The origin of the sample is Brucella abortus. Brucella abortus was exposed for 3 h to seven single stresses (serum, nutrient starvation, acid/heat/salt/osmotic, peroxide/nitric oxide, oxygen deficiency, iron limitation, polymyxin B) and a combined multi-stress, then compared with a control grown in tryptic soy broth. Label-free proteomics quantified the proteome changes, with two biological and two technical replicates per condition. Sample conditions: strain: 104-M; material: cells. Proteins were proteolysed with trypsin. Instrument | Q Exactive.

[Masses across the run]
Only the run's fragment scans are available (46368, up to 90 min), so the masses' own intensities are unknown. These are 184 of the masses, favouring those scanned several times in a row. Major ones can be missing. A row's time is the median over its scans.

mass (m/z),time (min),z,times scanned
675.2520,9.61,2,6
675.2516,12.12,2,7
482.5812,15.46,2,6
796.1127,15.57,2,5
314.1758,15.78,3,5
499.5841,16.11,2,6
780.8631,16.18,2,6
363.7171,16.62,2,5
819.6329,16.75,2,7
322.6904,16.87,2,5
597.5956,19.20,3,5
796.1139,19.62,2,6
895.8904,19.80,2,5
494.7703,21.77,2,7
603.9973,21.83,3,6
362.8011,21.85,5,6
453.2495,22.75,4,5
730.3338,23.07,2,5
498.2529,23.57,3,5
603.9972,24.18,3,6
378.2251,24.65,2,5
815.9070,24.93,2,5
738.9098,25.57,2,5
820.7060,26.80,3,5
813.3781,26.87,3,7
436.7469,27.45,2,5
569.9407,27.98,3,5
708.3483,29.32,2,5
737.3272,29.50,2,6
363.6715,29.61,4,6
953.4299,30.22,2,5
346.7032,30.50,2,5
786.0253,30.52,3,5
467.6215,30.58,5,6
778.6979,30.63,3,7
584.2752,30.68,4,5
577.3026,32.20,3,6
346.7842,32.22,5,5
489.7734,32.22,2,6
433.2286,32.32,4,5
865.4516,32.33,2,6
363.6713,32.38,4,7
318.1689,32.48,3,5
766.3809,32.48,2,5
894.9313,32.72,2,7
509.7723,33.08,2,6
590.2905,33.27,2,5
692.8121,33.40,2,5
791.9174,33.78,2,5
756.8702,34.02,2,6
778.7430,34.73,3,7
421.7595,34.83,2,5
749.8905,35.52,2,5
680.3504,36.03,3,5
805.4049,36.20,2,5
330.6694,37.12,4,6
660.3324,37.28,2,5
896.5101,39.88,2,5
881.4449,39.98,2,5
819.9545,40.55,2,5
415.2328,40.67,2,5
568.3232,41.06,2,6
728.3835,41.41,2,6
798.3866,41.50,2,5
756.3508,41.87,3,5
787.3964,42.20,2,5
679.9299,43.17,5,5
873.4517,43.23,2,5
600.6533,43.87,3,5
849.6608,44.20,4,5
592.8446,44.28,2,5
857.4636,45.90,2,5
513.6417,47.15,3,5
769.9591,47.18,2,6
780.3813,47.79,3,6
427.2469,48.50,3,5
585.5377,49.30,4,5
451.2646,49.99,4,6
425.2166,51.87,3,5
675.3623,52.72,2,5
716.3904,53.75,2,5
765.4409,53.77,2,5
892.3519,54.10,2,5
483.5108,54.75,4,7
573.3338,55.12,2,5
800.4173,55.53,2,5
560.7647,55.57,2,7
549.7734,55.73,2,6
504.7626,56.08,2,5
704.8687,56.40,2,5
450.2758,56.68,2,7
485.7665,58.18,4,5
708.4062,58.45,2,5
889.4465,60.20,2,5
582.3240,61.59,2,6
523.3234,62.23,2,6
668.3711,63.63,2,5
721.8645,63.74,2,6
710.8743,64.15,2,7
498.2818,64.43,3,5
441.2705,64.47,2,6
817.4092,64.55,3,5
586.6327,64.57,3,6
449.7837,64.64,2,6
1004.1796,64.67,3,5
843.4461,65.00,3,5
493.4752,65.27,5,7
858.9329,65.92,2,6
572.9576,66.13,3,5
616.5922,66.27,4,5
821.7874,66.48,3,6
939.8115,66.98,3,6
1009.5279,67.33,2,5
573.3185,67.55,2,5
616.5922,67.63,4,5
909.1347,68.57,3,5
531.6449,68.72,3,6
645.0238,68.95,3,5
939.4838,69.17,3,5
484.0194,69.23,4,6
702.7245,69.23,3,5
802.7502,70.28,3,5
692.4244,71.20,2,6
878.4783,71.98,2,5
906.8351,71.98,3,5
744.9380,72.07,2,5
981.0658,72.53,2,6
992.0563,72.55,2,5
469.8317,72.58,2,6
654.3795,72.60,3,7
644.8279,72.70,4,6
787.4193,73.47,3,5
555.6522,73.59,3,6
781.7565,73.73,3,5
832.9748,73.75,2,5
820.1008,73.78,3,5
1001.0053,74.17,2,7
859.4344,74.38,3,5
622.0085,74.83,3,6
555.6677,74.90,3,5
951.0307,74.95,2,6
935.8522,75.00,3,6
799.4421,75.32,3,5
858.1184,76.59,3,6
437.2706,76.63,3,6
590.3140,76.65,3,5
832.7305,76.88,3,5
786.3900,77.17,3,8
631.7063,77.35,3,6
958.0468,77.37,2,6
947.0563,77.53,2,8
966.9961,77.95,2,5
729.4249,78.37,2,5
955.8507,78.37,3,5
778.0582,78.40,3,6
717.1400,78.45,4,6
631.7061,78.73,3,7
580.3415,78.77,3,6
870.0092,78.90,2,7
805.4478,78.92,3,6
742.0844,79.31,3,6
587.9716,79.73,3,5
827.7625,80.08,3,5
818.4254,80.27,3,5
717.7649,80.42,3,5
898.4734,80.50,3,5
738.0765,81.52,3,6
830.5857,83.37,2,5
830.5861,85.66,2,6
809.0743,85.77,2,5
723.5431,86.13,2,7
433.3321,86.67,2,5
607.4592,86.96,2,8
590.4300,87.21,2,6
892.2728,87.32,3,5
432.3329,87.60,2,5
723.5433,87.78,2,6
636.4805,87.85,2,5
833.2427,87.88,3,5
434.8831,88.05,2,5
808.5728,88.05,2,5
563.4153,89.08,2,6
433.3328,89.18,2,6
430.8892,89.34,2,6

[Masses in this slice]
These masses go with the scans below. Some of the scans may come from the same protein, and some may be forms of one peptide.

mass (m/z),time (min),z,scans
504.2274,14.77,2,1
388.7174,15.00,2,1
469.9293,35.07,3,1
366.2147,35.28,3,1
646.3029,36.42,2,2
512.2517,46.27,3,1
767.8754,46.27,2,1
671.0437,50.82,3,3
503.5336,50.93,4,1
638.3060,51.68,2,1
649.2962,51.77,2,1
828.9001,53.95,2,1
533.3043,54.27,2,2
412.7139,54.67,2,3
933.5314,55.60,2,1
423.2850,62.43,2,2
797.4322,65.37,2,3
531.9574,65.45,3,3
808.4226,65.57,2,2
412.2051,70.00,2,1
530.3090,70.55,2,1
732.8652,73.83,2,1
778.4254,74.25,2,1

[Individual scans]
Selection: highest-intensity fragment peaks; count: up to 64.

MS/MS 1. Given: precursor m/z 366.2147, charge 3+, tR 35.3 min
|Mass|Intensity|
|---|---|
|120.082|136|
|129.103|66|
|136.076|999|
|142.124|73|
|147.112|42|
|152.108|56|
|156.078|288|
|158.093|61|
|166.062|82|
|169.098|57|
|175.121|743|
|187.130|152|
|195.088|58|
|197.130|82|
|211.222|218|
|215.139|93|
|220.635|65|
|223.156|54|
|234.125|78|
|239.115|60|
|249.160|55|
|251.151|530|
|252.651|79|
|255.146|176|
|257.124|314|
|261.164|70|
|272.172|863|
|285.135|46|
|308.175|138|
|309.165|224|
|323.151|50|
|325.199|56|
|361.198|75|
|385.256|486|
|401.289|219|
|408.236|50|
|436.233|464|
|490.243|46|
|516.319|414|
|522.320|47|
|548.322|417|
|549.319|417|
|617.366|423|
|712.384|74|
Possible peptides:
- LHGQIYIPR (prob. 0.99)
From: Probable potassium transport system protein Kup (kup, Q57CC4)
Peaks accounted for: 175.12 y1, 272.17 y2, 385.26 y3, 548.32 y4, 251.15 b2, 308.18 b3, 436.23 b4, 549.32 b5, 712.38 b6, 158.09 y1-NH3, 255.15 y2-NH3, 223.16 a2, 408.24 a4, 195.09 int(HG), 323.15 int(HGQ), 136.08 Imm-Y

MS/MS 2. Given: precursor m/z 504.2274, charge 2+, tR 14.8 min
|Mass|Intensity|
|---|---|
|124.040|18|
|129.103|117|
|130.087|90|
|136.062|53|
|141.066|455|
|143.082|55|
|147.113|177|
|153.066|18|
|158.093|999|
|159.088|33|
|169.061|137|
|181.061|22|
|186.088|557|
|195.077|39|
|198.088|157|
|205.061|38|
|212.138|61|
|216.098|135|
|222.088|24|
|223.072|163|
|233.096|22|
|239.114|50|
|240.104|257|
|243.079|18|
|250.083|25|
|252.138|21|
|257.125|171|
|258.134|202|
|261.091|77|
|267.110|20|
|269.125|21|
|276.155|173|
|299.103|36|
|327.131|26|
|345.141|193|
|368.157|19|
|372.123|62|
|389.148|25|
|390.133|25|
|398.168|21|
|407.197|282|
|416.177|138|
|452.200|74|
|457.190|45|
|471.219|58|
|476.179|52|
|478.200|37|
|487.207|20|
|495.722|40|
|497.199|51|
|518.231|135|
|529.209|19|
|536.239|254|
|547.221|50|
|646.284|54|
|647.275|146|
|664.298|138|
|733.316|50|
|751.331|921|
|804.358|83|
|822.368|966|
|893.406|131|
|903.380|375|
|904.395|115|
Possible peptides:
- NAASQEMEK (prob. 0.99)
From: Large ribosomal subunit protein uL11 (rplK, Q57CP4)
Peaks accounted for: 147.11 y1, 276.16 y2, 407.20 y3, 536.24 y4, 664.30 y5, 751.33 y6, 822.37 y7, 893.41 y8, 186.09 b2, 257.13 b3, 129.10 y1-H2O, 130.09 y1-NH3, 518.23 y4-H2O, 646.28 y5-H2O, 647.28 y5-NH3, 733.32 y6-H2O, 804.36 y7-H2O, 169.06 b2-NH3, 239.11 b3-H2O, 327.13 b4-NH3, 158.09 a2, 143.08 int(AA), 198.09 int(SQ-H2O), 216.10 int(SQ), 233.10 int(EM-CO), 243.08 int(EM-H2O), 261.09 int(EM), 345.14 int(SQE), 372.12 int(EME-H2O), 389.15 int(QEM), 390.13 int(EME), 416.18 int(ASQE), 476.18 int(SQEM)

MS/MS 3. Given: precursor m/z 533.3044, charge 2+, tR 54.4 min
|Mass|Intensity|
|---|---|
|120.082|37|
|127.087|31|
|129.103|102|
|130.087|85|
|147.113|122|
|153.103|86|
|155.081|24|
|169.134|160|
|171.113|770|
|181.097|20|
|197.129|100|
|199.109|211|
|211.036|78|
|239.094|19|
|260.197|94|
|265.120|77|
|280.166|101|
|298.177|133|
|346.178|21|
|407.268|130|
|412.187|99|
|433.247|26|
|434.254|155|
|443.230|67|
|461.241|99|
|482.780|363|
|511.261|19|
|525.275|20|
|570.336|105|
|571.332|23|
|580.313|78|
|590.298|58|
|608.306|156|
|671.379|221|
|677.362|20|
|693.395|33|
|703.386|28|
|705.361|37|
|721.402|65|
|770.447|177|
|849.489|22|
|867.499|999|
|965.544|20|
Possible peptides:
- TPPVTYFLK (prob. 0.99)
From: Large ribosomal subunit protein uL11 (rplK, Q57CP4)
Peaks accounted for: 147.11 y1, 260.20 y2, 407.27 y3, 570.34 y4, 671.38 y5, 770.45 y6, 867.50 y7, 434.25 y7²⁺, 482.78 y8²⁺, 199.11 b2, 129.10 y1-H2O, 130.09 y1-NH3, 849.49 y7-H2O, 181.10 b2-H2O, 171.11 a2, 169.13 int(PV-CO), 197.13 int(PV), 265.12 int(TY), 280.17 int(PVT-H2O), 298.18 int(PVT), 412.19 int(TYF), 461.24 int(PVTY), 511.26 int(VTYF), 525.28 int(TYFL), 608.31 int(PVTYF), 705.36 int(PPVTYF), 120.08 Imm-F

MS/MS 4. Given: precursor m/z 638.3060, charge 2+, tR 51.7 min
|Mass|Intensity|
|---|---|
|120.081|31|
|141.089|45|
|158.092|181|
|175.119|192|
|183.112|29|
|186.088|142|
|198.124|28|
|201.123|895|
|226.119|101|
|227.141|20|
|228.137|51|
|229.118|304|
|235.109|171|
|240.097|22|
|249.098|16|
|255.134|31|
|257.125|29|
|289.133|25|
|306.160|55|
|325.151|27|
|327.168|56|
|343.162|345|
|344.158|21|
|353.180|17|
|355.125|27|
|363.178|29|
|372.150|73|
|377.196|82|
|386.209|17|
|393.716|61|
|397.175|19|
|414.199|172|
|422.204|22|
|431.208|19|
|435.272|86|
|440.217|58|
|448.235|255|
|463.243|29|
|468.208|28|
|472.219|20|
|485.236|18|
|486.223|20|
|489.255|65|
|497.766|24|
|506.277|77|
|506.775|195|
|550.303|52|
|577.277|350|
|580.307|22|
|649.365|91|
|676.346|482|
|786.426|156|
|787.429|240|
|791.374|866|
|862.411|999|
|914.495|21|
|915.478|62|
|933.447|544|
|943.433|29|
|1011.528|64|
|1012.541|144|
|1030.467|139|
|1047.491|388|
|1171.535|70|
Possible peptides:
- DLNAADVEAAMR (prob. 0.99)
From: Large ribosomal subunit protein uL11 (rplK, Q57CP4)
Peaks accounted for: 175.12 y1, 306.16 y2, 377.20 y3, 448.24 y4, 577.28 y5, 676.35 y6, 791.37 y7, 862.41 y8, 933.45 y9, 1047.49 y10, 229.12 b2, 343.16 b3, 414.20 b4, 485.24 b5, 158.09 y1-NH3, 289.13 y2-NH3, 431.21 y4-NH3, 1030.47 y10-NH3, 325.15 b3-H2O, 397.18 b4-NH3, 468.21 b5-NH3, 201.12 a2, 186.09 int(NA), 228.14 int(LN), 257.13 int(NAA), 372.15 int(NAAD)
Probably co-isolated: DFPQHVDFLR [z=2] - 435.27 y3, 550.30 y4, 649.37 y5, 786.43 y6

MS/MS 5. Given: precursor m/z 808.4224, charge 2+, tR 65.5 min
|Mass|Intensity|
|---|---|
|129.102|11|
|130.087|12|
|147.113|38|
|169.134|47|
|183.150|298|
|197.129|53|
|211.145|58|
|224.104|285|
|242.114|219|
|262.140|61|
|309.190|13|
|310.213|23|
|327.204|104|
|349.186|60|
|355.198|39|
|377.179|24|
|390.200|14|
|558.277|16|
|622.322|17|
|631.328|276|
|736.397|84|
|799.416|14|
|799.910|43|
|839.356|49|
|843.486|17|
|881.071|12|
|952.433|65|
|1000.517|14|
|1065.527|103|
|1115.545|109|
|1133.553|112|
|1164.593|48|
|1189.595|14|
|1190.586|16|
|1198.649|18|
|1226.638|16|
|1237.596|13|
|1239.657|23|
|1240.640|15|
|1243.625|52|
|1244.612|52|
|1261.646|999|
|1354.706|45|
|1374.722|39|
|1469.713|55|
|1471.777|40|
Possible peptides: no reliable match

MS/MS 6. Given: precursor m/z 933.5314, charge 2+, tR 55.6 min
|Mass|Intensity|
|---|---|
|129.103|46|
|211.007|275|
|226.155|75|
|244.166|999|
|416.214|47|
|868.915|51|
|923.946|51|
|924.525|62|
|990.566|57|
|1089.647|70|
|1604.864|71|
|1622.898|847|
Possible peptides:
- RPPTIVPGTAVFLTGDPK (prob. 0.60)
From: Probable potassium transport system protein Kup (kup, Q57CC4), if the peptide is right
Peaks accounted for: 244.17 y2, 416.21 y4, 990.57 b10, 1089.65 b11, 1622.90 b16, 129.10 y1-H2O, 226.16 y2-H2O, 1604.86 b16-H2O, 924.53 precursor-H2O²⁺

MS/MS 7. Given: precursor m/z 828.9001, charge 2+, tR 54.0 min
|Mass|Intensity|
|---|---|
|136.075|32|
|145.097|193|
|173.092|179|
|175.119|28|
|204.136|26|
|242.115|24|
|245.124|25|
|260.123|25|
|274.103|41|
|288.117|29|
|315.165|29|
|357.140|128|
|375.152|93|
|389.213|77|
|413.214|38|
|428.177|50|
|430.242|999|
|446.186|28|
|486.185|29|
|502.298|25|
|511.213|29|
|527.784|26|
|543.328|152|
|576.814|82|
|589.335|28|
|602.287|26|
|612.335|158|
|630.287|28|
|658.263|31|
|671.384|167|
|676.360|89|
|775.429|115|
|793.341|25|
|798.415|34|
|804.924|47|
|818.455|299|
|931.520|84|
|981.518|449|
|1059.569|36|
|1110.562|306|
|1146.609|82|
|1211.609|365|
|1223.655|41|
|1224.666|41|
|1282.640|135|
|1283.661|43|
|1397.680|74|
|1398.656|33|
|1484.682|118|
Possible peptides:
- TASDATEYFQIPTGR (prob. 0.99)
From: Probable potassium transport system protein Kup (kup, Q57CC4)
Peaks accounted for: 175.12 y1, 430.24 y4, 543.33 y5, 671.38 y6, 818.46 y7, 981.52 y8, 1110.56 y9, 1211.61 y10, 1282.64 y11, 1397.68 y12, 173.09 b2, 260.12 b3, 375.15 b4, 446.19 b5, 413.21 y4-NH3, 242.12 b3-H2O, 357.14 b4-H2O, 428.18 b5-H2O, 658.26 b7-H2O, 145.10 a2, 274.10 int(ASD), 288.12 int(DAT), 136.08 Imm-Y
Probably co-isolated: YTDHLGRPIVAISGAGVVSSLGQGK [z=3] - 204.14 y2, 389.21 y4, 502.30 y5, 589.34 y6, 630.29 b5, 676.36 y7, 775.43 y8, 931.52 y10, 1146.61 y13, 1223.66 b11

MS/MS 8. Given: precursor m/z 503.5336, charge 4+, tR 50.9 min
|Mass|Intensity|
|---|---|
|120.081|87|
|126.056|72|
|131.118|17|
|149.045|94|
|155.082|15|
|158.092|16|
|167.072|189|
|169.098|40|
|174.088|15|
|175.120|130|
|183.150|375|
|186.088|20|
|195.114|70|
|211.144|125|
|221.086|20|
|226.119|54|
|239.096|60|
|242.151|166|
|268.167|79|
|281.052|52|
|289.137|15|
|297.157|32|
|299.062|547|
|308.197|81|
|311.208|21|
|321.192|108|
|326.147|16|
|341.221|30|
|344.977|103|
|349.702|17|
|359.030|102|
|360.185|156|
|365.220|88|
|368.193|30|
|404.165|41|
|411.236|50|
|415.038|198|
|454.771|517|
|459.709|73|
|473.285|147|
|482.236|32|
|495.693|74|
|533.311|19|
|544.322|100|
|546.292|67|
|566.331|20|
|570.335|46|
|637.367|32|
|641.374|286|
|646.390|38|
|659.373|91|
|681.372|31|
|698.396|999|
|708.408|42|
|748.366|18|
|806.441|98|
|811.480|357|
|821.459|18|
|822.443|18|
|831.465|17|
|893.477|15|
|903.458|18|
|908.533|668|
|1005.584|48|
Possible peptides:
- LQVPAGAANPSPPIGPALGQR (prob. 0.99)
From: Large ribosomal subunit protein uL11 (rplK, Q57CP4)
Peaks accounted for: 175.12 y1, 473.29 y4, 544.32 y5, 641.37 y6, 321.19 y6²⁺, 698.40 y7, 349.70 y7²⁺, 811.48 y8, 908.53 y9, 454.77 y9²⁺, 1005.58 y10, 242.15 b2, 341.22 b3, 566.33 b6, 637.37 b7, 708.41 b8, 822.44 b9, 158.09 y1-NH3, 681.37 y7-NH3, 155.08 int(GP), 169.10 int(PA), 183.15 int(PI-CO), 186.09 int(AN), 195.11 int(PP), 211.14 int(PI), 226.12 int(PAG), 268.17 int(VPA), 297.16 int(PAGA), 308.20 int(PPI), 365.22 int(PPIG), 368.19 int(PAGAA), 482.24 int(PAGAAN), 533.31 int(PPIGPA)

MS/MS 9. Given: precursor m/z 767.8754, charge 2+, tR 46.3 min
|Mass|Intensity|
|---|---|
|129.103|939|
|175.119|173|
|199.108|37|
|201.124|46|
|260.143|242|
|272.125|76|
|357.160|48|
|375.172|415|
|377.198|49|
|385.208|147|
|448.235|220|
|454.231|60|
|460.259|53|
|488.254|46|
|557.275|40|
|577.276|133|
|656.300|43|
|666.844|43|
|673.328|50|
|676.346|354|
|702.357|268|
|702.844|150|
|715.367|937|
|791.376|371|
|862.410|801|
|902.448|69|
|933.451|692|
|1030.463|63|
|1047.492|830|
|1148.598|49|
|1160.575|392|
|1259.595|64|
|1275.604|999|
Compared with scan 4, this peptide measures about 259.14 Da heavier. The peaks in common include scan 4's y3, y4, y5, y6, y7, y8, y9 and y10. Moved by the same mass: scan 4's b2 to 488.25 (b4 here), b4 to 673.33 (b6 here).
Possible peptides:
- MKDLNAADVEAAMR (prob. 0.99)
From: Large ribosomal subunit protein uL11 (rplK, Q57CP4)
Peaks accounted for: 175.12 y1, 377.20 y3, 448.24 y4, 577.28 y5, 676.35 y6, 791.38 y7, 862.41 y8, 933.45 y9, 1047.49 y10, 1160.58 y11, 1275.60 y12, 702.36 y13²⁺, 260.14 b2, 375.17 b3, 488.25 b4, 673.33 b6, 1030.46 y10-NH3, 357.16 b3-H2O, 656.30 b6-NH3, 460.26 a4, 272.13 int(EAA)

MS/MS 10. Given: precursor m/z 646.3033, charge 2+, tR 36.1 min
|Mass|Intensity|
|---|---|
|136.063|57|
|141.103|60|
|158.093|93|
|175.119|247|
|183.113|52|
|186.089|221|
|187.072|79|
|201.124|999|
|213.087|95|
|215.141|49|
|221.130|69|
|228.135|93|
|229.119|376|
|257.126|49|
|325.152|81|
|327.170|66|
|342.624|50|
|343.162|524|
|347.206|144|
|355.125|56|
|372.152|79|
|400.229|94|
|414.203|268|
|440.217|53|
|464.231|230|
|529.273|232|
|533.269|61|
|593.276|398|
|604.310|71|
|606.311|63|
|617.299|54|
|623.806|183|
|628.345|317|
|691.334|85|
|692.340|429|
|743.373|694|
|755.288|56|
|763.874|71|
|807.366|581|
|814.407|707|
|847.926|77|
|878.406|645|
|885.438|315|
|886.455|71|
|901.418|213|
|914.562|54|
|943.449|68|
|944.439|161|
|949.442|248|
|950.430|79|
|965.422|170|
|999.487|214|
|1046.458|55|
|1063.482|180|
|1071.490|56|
Relative to scan 4, the neutral mass is about 15.99 Da heavier. Shared peaks include that scan's b2, b3, b4 and y1. Shifted by that mass: scan 4's y4 to 464.23, y5 to 593.28, y6 to 692.34, y7 to 807.37, y8 to 878.41.
Possible peptides:
- DLNAADVEAAM[+15.9949]R (prob. 0.99)
From: Large ribosomal subunit protein uL11 (rplK, Q57CP4)
Peaks accounted for: 175.12 y1, 464.23 y4, 593.28 y5, 692.34 y6, 807.37 y7, 878.41 y8, 949.44 y9, 1063.48 y10, 229.12 b2, 343.16 b3, 414.20 b4, 158.09 y1-NH3, 400.23 y4-CH4SO, 529.27 y5-CH4SO, 628.35 y6-CH4SO, 743.37 y7-CH4SO, 814.41 y8-CH4SO, 999.49 y10-CH4SO, 1046.46 y10-NH3, 325.15 b3-H2O, 201.12 a2, 186.09 int(NA), 187.07 int(AD), 228.14 int(LN), 257.13 int(NAA), 372.15 int(NAAD)

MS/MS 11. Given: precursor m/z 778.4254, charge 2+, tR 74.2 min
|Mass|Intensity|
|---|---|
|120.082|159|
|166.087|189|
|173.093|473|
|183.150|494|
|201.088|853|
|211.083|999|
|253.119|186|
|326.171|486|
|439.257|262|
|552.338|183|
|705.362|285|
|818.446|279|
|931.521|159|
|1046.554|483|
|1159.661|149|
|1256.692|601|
Possible peptides:
- AEVPLDLIVEQMAK (prob. 0.99)
From: Probable potassium transport system protein Kup (kup, Q57CC4)
Peaks accounted for: 705.36 y6, 818.45 y7, 931.52 y8, 1046.55 y9, 1159.66 y10, 1256.69 y11, 201.09 b2, 173.09 a2, 326.17 int(EVP), 439.26 int(EVPL), 552.34 int(PLDLI)

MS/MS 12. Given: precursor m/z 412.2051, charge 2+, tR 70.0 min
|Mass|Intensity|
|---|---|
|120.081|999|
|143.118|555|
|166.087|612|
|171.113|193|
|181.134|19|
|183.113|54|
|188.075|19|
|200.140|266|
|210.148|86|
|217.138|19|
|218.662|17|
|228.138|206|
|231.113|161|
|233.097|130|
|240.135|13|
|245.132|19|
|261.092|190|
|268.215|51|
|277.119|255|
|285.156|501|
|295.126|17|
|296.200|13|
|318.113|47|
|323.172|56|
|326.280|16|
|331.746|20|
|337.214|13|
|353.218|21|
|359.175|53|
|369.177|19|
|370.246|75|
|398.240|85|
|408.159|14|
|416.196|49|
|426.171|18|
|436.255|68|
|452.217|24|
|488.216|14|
Possible peptides:
- GINIMEF (prob. 0.95)
From: Large ribosomal subunit protein uL11 (rplK, Q57CP4)
Peaks accounted for: 166.09 y1, 295.13 y2, 426.17 y3, 171.11 b2, 285.16 b3, 398.24 b4, 277.12 y2-H2O, 408.16 y3-H2O, 143.12 a2, 370.25 a4, 217.14 int(IM-CO), 233.10 int(ME-CO), 245.13 int(IM), 261.09 int(ME), 359.18 int(NIM), 488.22 int(NIME), 120.08 Imm-F

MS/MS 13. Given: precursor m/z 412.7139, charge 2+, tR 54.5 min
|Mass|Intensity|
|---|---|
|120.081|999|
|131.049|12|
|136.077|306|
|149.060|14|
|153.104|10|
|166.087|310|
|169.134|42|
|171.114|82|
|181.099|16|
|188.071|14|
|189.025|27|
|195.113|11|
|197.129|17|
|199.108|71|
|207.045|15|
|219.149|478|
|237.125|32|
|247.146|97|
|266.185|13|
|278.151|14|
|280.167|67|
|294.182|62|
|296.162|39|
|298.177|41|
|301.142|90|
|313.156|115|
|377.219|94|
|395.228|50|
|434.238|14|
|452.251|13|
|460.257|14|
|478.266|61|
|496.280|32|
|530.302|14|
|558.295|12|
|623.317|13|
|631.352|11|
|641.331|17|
Possible peptides:
- TPPVTYF (prob. 0.98)
From: Large ribosomal subunit protein uL11 (rplK, Q57CP4)
Peaks accounted for: 166.09 y1, 199.11 b2, 296.16 b3, 395.23 b4, 496.28 b5, 181.10 b2-H2O, 278.15 b3-H2O, 377.22 b4-H2O, 478.27 b5-H2O, 641.33 b6-H2O, 171.11 a2, 169.13 int(PV-CO), 195.11 int(PP), 197.13 int(PV), 280.17 int(PVT-H2O), 294.18 int(PPV), 298.18 int(PVT), 558.30 int(PPVTY), 120.08 Imm-F, 136.08 Imm-Y

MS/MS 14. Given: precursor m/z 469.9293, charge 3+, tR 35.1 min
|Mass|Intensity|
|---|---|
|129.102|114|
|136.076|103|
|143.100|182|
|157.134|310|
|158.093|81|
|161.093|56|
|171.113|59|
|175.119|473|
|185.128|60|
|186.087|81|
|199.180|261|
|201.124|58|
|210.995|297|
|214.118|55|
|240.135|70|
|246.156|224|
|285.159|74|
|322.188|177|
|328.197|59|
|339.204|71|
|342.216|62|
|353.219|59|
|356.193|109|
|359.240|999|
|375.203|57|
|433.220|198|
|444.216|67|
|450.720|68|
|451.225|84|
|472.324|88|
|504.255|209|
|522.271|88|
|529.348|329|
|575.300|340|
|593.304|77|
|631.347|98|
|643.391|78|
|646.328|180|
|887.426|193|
Possible peptides:
- EALHAAATNGILAR (prob. 0.99)
From: Probable potassium transport system protein Kup (kup, Q57CC4)
Peaks accounted for: 175.12 y1, 246.16 y2, 359.24 y3, 472.32 y4, 529.35 y5, 643.39 y6, 451.23 b4, 522.27 b5, 593.30 b6, 158.09 y1-NH3, 342.22 y3-NH3, 631.35 y13-NH3²⁺, 433.22 b4-H2O, 504.26 b5-H2O, 575.30 b6-H2O, 646.33 b7-H2O, 157.13 int(AL-CO), 171.11 int(GI), 185.13 int(AL), 214.12 int(AAA), 322.19 int(ALH)

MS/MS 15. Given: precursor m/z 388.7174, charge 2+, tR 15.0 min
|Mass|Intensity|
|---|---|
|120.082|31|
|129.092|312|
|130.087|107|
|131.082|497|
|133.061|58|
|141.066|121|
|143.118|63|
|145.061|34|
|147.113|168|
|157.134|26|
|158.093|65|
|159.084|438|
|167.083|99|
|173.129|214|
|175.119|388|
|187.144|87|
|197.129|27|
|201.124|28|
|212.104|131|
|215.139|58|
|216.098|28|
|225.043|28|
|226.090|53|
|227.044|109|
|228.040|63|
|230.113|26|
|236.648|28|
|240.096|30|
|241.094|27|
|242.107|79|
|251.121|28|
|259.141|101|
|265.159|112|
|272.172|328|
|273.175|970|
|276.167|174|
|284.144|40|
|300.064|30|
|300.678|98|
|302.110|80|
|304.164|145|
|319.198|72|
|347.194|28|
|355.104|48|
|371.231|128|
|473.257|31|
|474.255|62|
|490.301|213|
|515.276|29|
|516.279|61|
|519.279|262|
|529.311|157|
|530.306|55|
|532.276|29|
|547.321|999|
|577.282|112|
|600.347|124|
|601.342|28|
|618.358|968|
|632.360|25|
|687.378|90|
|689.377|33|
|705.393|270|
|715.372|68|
Possible peptides:
- ASAGTITR (prob. 0.99)
From: Large ribosomal subunit protein uL11 (rplK, Q57CP4)
Peaks accounted for: 175.12 y1, 276.17 y2, 490.30 y4, 547.32 y5, 618.36 y6, 705.39 y7, 230.11 b3, 158.09 y1-NH3, 259.14 y2-NH3, 236.65 y4-H2O²⁺, 529.31 y5-H2O, 265.16 y5-H2O²⁺, 600.35 y6-H2O, 601.34 y6-NH3, 300.68 y6-H2O²⁺, 687.38 y7-H2O, 141.07 b2-H2O, 212.10 b3-H2O, 131.08 a2, 187.14 int(TI-CO), 197.13 int(TI-H2O), 215.14 int(TI), 216.10 int(SAG)

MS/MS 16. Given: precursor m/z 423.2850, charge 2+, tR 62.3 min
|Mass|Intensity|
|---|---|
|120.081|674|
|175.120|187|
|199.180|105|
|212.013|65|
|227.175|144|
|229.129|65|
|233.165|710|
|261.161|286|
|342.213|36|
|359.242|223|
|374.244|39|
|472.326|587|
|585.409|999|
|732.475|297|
Possible peptides:
- LFILLAR (prob. 0.99)
From: Probable potassium transport system protein Kup (kup, Q57CC4)
Peaks accounted for: 175.12 y1, 359.24 y3, 472.33 y4, 585.41 y5, 732.48 y6, 261.16 b2, 374.24 b3, 229.13 y2-NH3, 342.21 y3-NH3, 233.17 a2, 199.18 int(IL-CO), 227.18 int(IL), 120.08 Imm-F

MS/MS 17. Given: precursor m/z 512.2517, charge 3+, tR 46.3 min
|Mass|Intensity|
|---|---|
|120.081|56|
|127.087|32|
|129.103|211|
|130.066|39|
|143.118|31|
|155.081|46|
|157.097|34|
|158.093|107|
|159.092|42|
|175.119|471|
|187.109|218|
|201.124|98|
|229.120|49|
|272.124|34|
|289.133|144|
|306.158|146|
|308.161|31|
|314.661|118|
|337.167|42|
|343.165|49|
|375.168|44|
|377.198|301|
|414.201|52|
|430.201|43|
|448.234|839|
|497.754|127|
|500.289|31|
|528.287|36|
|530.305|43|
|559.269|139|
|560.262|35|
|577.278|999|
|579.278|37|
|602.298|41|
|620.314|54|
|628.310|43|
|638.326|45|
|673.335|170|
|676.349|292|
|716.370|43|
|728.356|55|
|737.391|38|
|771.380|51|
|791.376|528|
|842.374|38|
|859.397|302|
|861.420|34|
The same neutral mass as scan 9, at another charge and at about the same time. Shared peaks include scan 9's b3, b6, y1, y3, y4, y5, y6 and y7.
Possible peptides:
- MKDLNAADVEAAMR (prob. 0.95)
From: Large ribosomal subunit protein uL11 (rplK, Q57CP4)
Peaks accounted for: 175.12 y1, 306.16 y2, 377.20 y3, 448.23 y4, 577.28 y5, 676.35 y6, 791.38 y7, 375.17 b3, 602.30 b5, 673.34 b6, 337.17 b6²⁺, 859.40 b8, 430.20 b8²⁺, 158.09 y1-NH3, 289.13 y2-NH3, 559.27 y5-H2O, 842.37 b8-NH3, 201.12 int(DL-CO), 229.12 int(DL), 272.12 int(EAA), 343.17 int(DLN), 414.20 int(DLNA)

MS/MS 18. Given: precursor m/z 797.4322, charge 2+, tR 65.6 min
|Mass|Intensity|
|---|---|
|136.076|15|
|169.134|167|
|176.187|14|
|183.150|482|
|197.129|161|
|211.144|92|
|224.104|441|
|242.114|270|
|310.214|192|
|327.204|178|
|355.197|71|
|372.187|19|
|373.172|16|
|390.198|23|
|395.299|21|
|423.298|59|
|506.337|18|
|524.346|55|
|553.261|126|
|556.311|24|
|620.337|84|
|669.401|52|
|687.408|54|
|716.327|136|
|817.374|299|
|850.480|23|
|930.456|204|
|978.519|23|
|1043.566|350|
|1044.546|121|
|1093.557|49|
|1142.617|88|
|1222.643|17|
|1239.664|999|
Possible peptides:
- GSPIPVLITYYQDK (prob. 0.99)
From: Large ribosomal subunit protein uL11 (rplK, Q57CP4)
Peaks accounted for: 390.20 y3, 553.26 y4, 716.33 y5, 817.37 y6, 930.46 y7, 1142.62 y9, 1239.66 y10, 620.34 y10²⁺, 242.11 b3, 355.20 b4, 372.19 y3-H2O, 373.17 y3-NH3, 1222.64 y10-NH3, 224.10 b3-H2O, 327.20 a4, 169.13 int(PV-CO), 183.15 int(PI-CO), 197.13 int(PV), 211.14 int(PI), 310.21 int(IPV), 423.30 int(IPVL), 524.35 int(PVLIT), 687.41 int(PVLITY), 136.08 Imm-Y

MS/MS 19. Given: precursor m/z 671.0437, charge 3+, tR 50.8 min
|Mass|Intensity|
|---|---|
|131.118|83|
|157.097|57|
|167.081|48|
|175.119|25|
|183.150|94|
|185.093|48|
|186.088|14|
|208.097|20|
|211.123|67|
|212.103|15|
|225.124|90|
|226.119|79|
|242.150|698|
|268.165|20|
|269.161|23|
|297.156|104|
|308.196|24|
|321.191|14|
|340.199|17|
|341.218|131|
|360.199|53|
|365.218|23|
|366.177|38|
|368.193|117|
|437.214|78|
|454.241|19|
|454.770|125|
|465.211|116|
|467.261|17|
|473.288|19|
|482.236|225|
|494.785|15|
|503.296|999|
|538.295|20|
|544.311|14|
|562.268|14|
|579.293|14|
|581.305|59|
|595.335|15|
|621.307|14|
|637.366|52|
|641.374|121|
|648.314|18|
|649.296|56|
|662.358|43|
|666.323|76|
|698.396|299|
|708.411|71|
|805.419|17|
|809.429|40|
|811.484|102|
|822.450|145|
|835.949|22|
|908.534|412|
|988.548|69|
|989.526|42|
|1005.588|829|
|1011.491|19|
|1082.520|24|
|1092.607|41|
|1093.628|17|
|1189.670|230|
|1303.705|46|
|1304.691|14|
The same neutral mass as scan 8, in a different charge state and at about the same time. The peaks in common include that scan's y5, y6, y6²⁺, y7, y8, y9, y9²⁺ and y10.
Possible peptides:
- LQVPAGAANPSPPIGPALGQR (prob. 0.99)
From: Large ribosomal subunit protein uL11 (rplK, Q57CP4)
Peaks accounted for: 175.12 y1, 360.20 y3, 473.29 y4, 544.31 y5, 641.37 y6, 321.19 y6²⁺, 698.40 y7, 811.48 y8, 908.53 y9, 454.77 y9²⁺, 1005.59 y10, 503.30 y10²⁺, 1092.61 y11, 1189.67 y12, 595.34 y12²⁺, 1303.71 y13, 835.95 y18²⁺, 242.15 b2, 341.22 b3, 637.37 b7, 708.41 b8, 822.45 b9, 988.55 y10-NH3, 494.79 y10-NH3²⁺, 538.30 y11-NH3²⁺, 225.12 b2-NH3, 805.42 b9-NH3, 157.10 int(PS-CO), 167.08 int(PS-H2O), 185.09 int(PS), 186.09 int(AN), 212.10 int(NP), 226.12 int(PAG), 268.17 int(VPA), 297.16 int(PAGA), 308.20 int(PPI), 365.22 int(PPIG), 368.19 int(PAGAA), 467.26 int(PALGQ), 482.24 int(PAGAAN)

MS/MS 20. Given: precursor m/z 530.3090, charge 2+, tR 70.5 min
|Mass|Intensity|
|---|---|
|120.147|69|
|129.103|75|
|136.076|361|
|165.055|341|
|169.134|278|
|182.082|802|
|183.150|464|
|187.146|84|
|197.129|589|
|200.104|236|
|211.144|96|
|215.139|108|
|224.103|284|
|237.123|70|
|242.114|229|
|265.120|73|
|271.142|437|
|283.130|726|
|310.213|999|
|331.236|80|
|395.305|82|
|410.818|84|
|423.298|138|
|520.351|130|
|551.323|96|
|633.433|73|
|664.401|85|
Relative to scan 18, this peptide measures about 534.25 Da lighter. Shared peaks include that scan's b3. Shifted by that mass: scan 18's y5 to 182.08 (y1 here), y6 to 283.13 (y2 here).
Possible peptides:
- GSPIPVLITY (prob. 0.99)
From: Large ribosomal subunit protein uL11 (rplK, Q57CP4)
Peaks accounted for: 182.08 y1, 283.13 y2, 242.11 b3, 551.32 b6, 664.40 b7, 265.12 y2-H2O, 224.10 b3-H2O, 310.21 int(IPV), 423.30 int(IPVL), 520.35 int(PIPVL), 633.43 int(PIPVLI), 136.08 Imm-Y

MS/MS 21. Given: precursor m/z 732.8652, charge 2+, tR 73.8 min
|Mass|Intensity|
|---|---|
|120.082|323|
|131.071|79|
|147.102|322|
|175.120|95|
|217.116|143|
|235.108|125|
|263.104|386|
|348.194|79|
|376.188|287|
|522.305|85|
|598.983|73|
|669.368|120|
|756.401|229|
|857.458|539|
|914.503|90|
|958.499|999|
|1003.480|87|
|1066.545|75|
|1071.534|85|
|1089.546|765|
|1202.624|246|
Possible peptides:
- FDIMTTSFFLSR (prob. 0.99)
From: Probable potassium transport system protein Kup (kup, Q57CC4)
Peaks accounted for: 175.12 y1, 522.31 y4, 669.37 y5, 756.40 y6, 857.46 y7, 958.50 y8, 1089.55 y9, 1202.62 y10, 263.10 b2, 376.19 b3, 1071.53 y9-H2O, 235.11 a2, 348.19 a3, 120.08 Imm-F

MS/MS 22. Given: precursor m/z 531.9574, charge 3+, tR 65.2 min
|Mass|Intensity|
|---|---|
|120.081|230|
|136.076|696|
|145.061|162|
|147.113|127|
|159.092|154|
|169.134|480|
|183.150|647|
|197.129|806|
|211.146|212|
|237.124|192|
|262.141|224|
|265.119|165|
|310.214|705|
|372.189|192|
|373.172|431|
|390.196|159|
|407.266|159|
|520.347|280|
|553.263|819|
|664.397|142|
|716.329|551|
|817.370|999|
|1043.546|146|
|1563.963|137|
Same neutral mass as scan 18, in a different charge state and at about the same time. Shared peaks include that scan's y3, y4, y5 and y6.
Possible peptides:
- GSPIPVLITYYQDK (prob. 0.99)
From: Large ribosomal subunit protein uL11 (rplK, Q57CP4)
Peaks accounted for: 147.11 y1, 262.14 y2, 390.20 y3, 553.26 y4, 716.33 y5, 817.37 y6, 1043.55 y8, 145.06 b2, 664.40 b7, 372.19 y3-H2O, 373.17 y3-NH3, 169.13 int(PV-CO), 183.15 int(PI-CO), 197.13 int(PV), 211.15 int(PI), 237.12 int(TY-CO), 265.12 int(TY), 310.21 int(IPV), 407.27 int(PIPV), 520.35 int(PIPVL), 136.08 Imm-Y

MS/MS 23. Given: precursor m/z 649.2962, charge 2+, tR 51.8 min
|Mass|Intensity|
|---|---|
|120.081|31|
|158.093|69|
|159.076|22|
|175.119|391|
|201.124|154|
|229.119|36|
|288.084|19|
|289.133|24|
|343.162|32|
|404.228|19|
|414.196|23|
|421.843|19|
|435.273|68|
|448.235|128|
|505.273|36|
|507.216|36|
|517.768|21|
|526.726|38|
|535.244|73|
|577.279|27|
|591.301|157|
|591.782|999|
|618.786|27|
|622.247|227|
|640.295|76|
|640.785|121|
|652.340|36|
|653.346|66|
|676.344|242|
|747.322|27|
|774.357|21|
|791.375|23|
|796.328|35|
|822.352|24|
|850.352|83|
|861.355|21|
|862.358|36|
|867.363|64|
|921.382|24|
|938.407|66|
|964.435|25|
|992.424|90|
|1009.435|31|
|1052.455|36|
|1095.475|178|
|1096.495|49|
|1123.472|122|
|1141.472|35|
Possible peptides: not identified

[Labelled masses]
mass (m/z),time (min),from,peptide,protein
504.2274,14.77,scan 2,NAASQEMEK,rplK
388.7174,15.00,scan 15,ASAGTITR,rplK
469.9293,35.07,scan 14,EALHAAATNGILAR,kup
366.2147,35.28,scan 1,LHGQIYIPR,kup
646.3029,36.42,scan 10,DLNAADVEAAM[+15.9949]R,rplK
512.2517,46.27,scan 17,MKDLNAADVEAAMR,rplK
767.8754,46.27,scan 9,MKDLNAADVEAAMR,rplK
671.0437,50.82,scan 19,LQVPAGAANPSPPIGPALGQR,rplK
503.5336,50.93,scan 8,LQVPAGAANPSPPIGPALGQR,rplK
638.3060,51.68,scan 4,DLNAADVEAAMR,rplK
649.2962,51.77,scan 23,unknown,-
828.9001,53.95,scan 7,TASDATEYFQIPTGR,kup
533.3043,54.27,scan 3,TPPVTYFLK,rplK
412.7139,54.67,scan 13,TPPVTYF,rplK
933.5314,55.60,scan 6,RPPTIVPGTAVFLTGDPK (uncertain),"kup, if the peptide is right"
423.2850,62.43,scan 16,LFILLAR,kup
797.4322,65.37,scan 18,GSPIPVLITYYQDK,rplK
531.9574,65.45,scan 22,GSPIPVLITYYQDK,rplK
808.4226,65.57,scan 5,unknown,-
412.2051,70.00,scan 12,GINIMEF,rplK
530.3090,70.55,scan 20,GSPIPVLITY,rplK
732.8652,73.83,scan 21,FDIMTTSFFLSR,kup
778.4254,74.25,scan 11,AEVPLDLIVEQMAK,kup

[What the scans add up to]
- Scans 1, 7, 11, 14, 16 and 21: 6 peptides of Probable potassium transport system protein Kup (kup, Q57CC4). These scans cover residues 63-76, 362-370, 483-496, 591-602 and 620-641 of its 651 residues. Scan 6 may belong here too.
- Scans 2, 3, 4, 8, 9, 10, 12, 13, 15, 17, 18, 19, 20 and 22: 10 peptides of Large ribosomal subunit protein uL11 (rplK, Q57CP4). These scans cover residues 11-38, 43-65, 73-81, 96-103 and 114-127 of its 142 residues.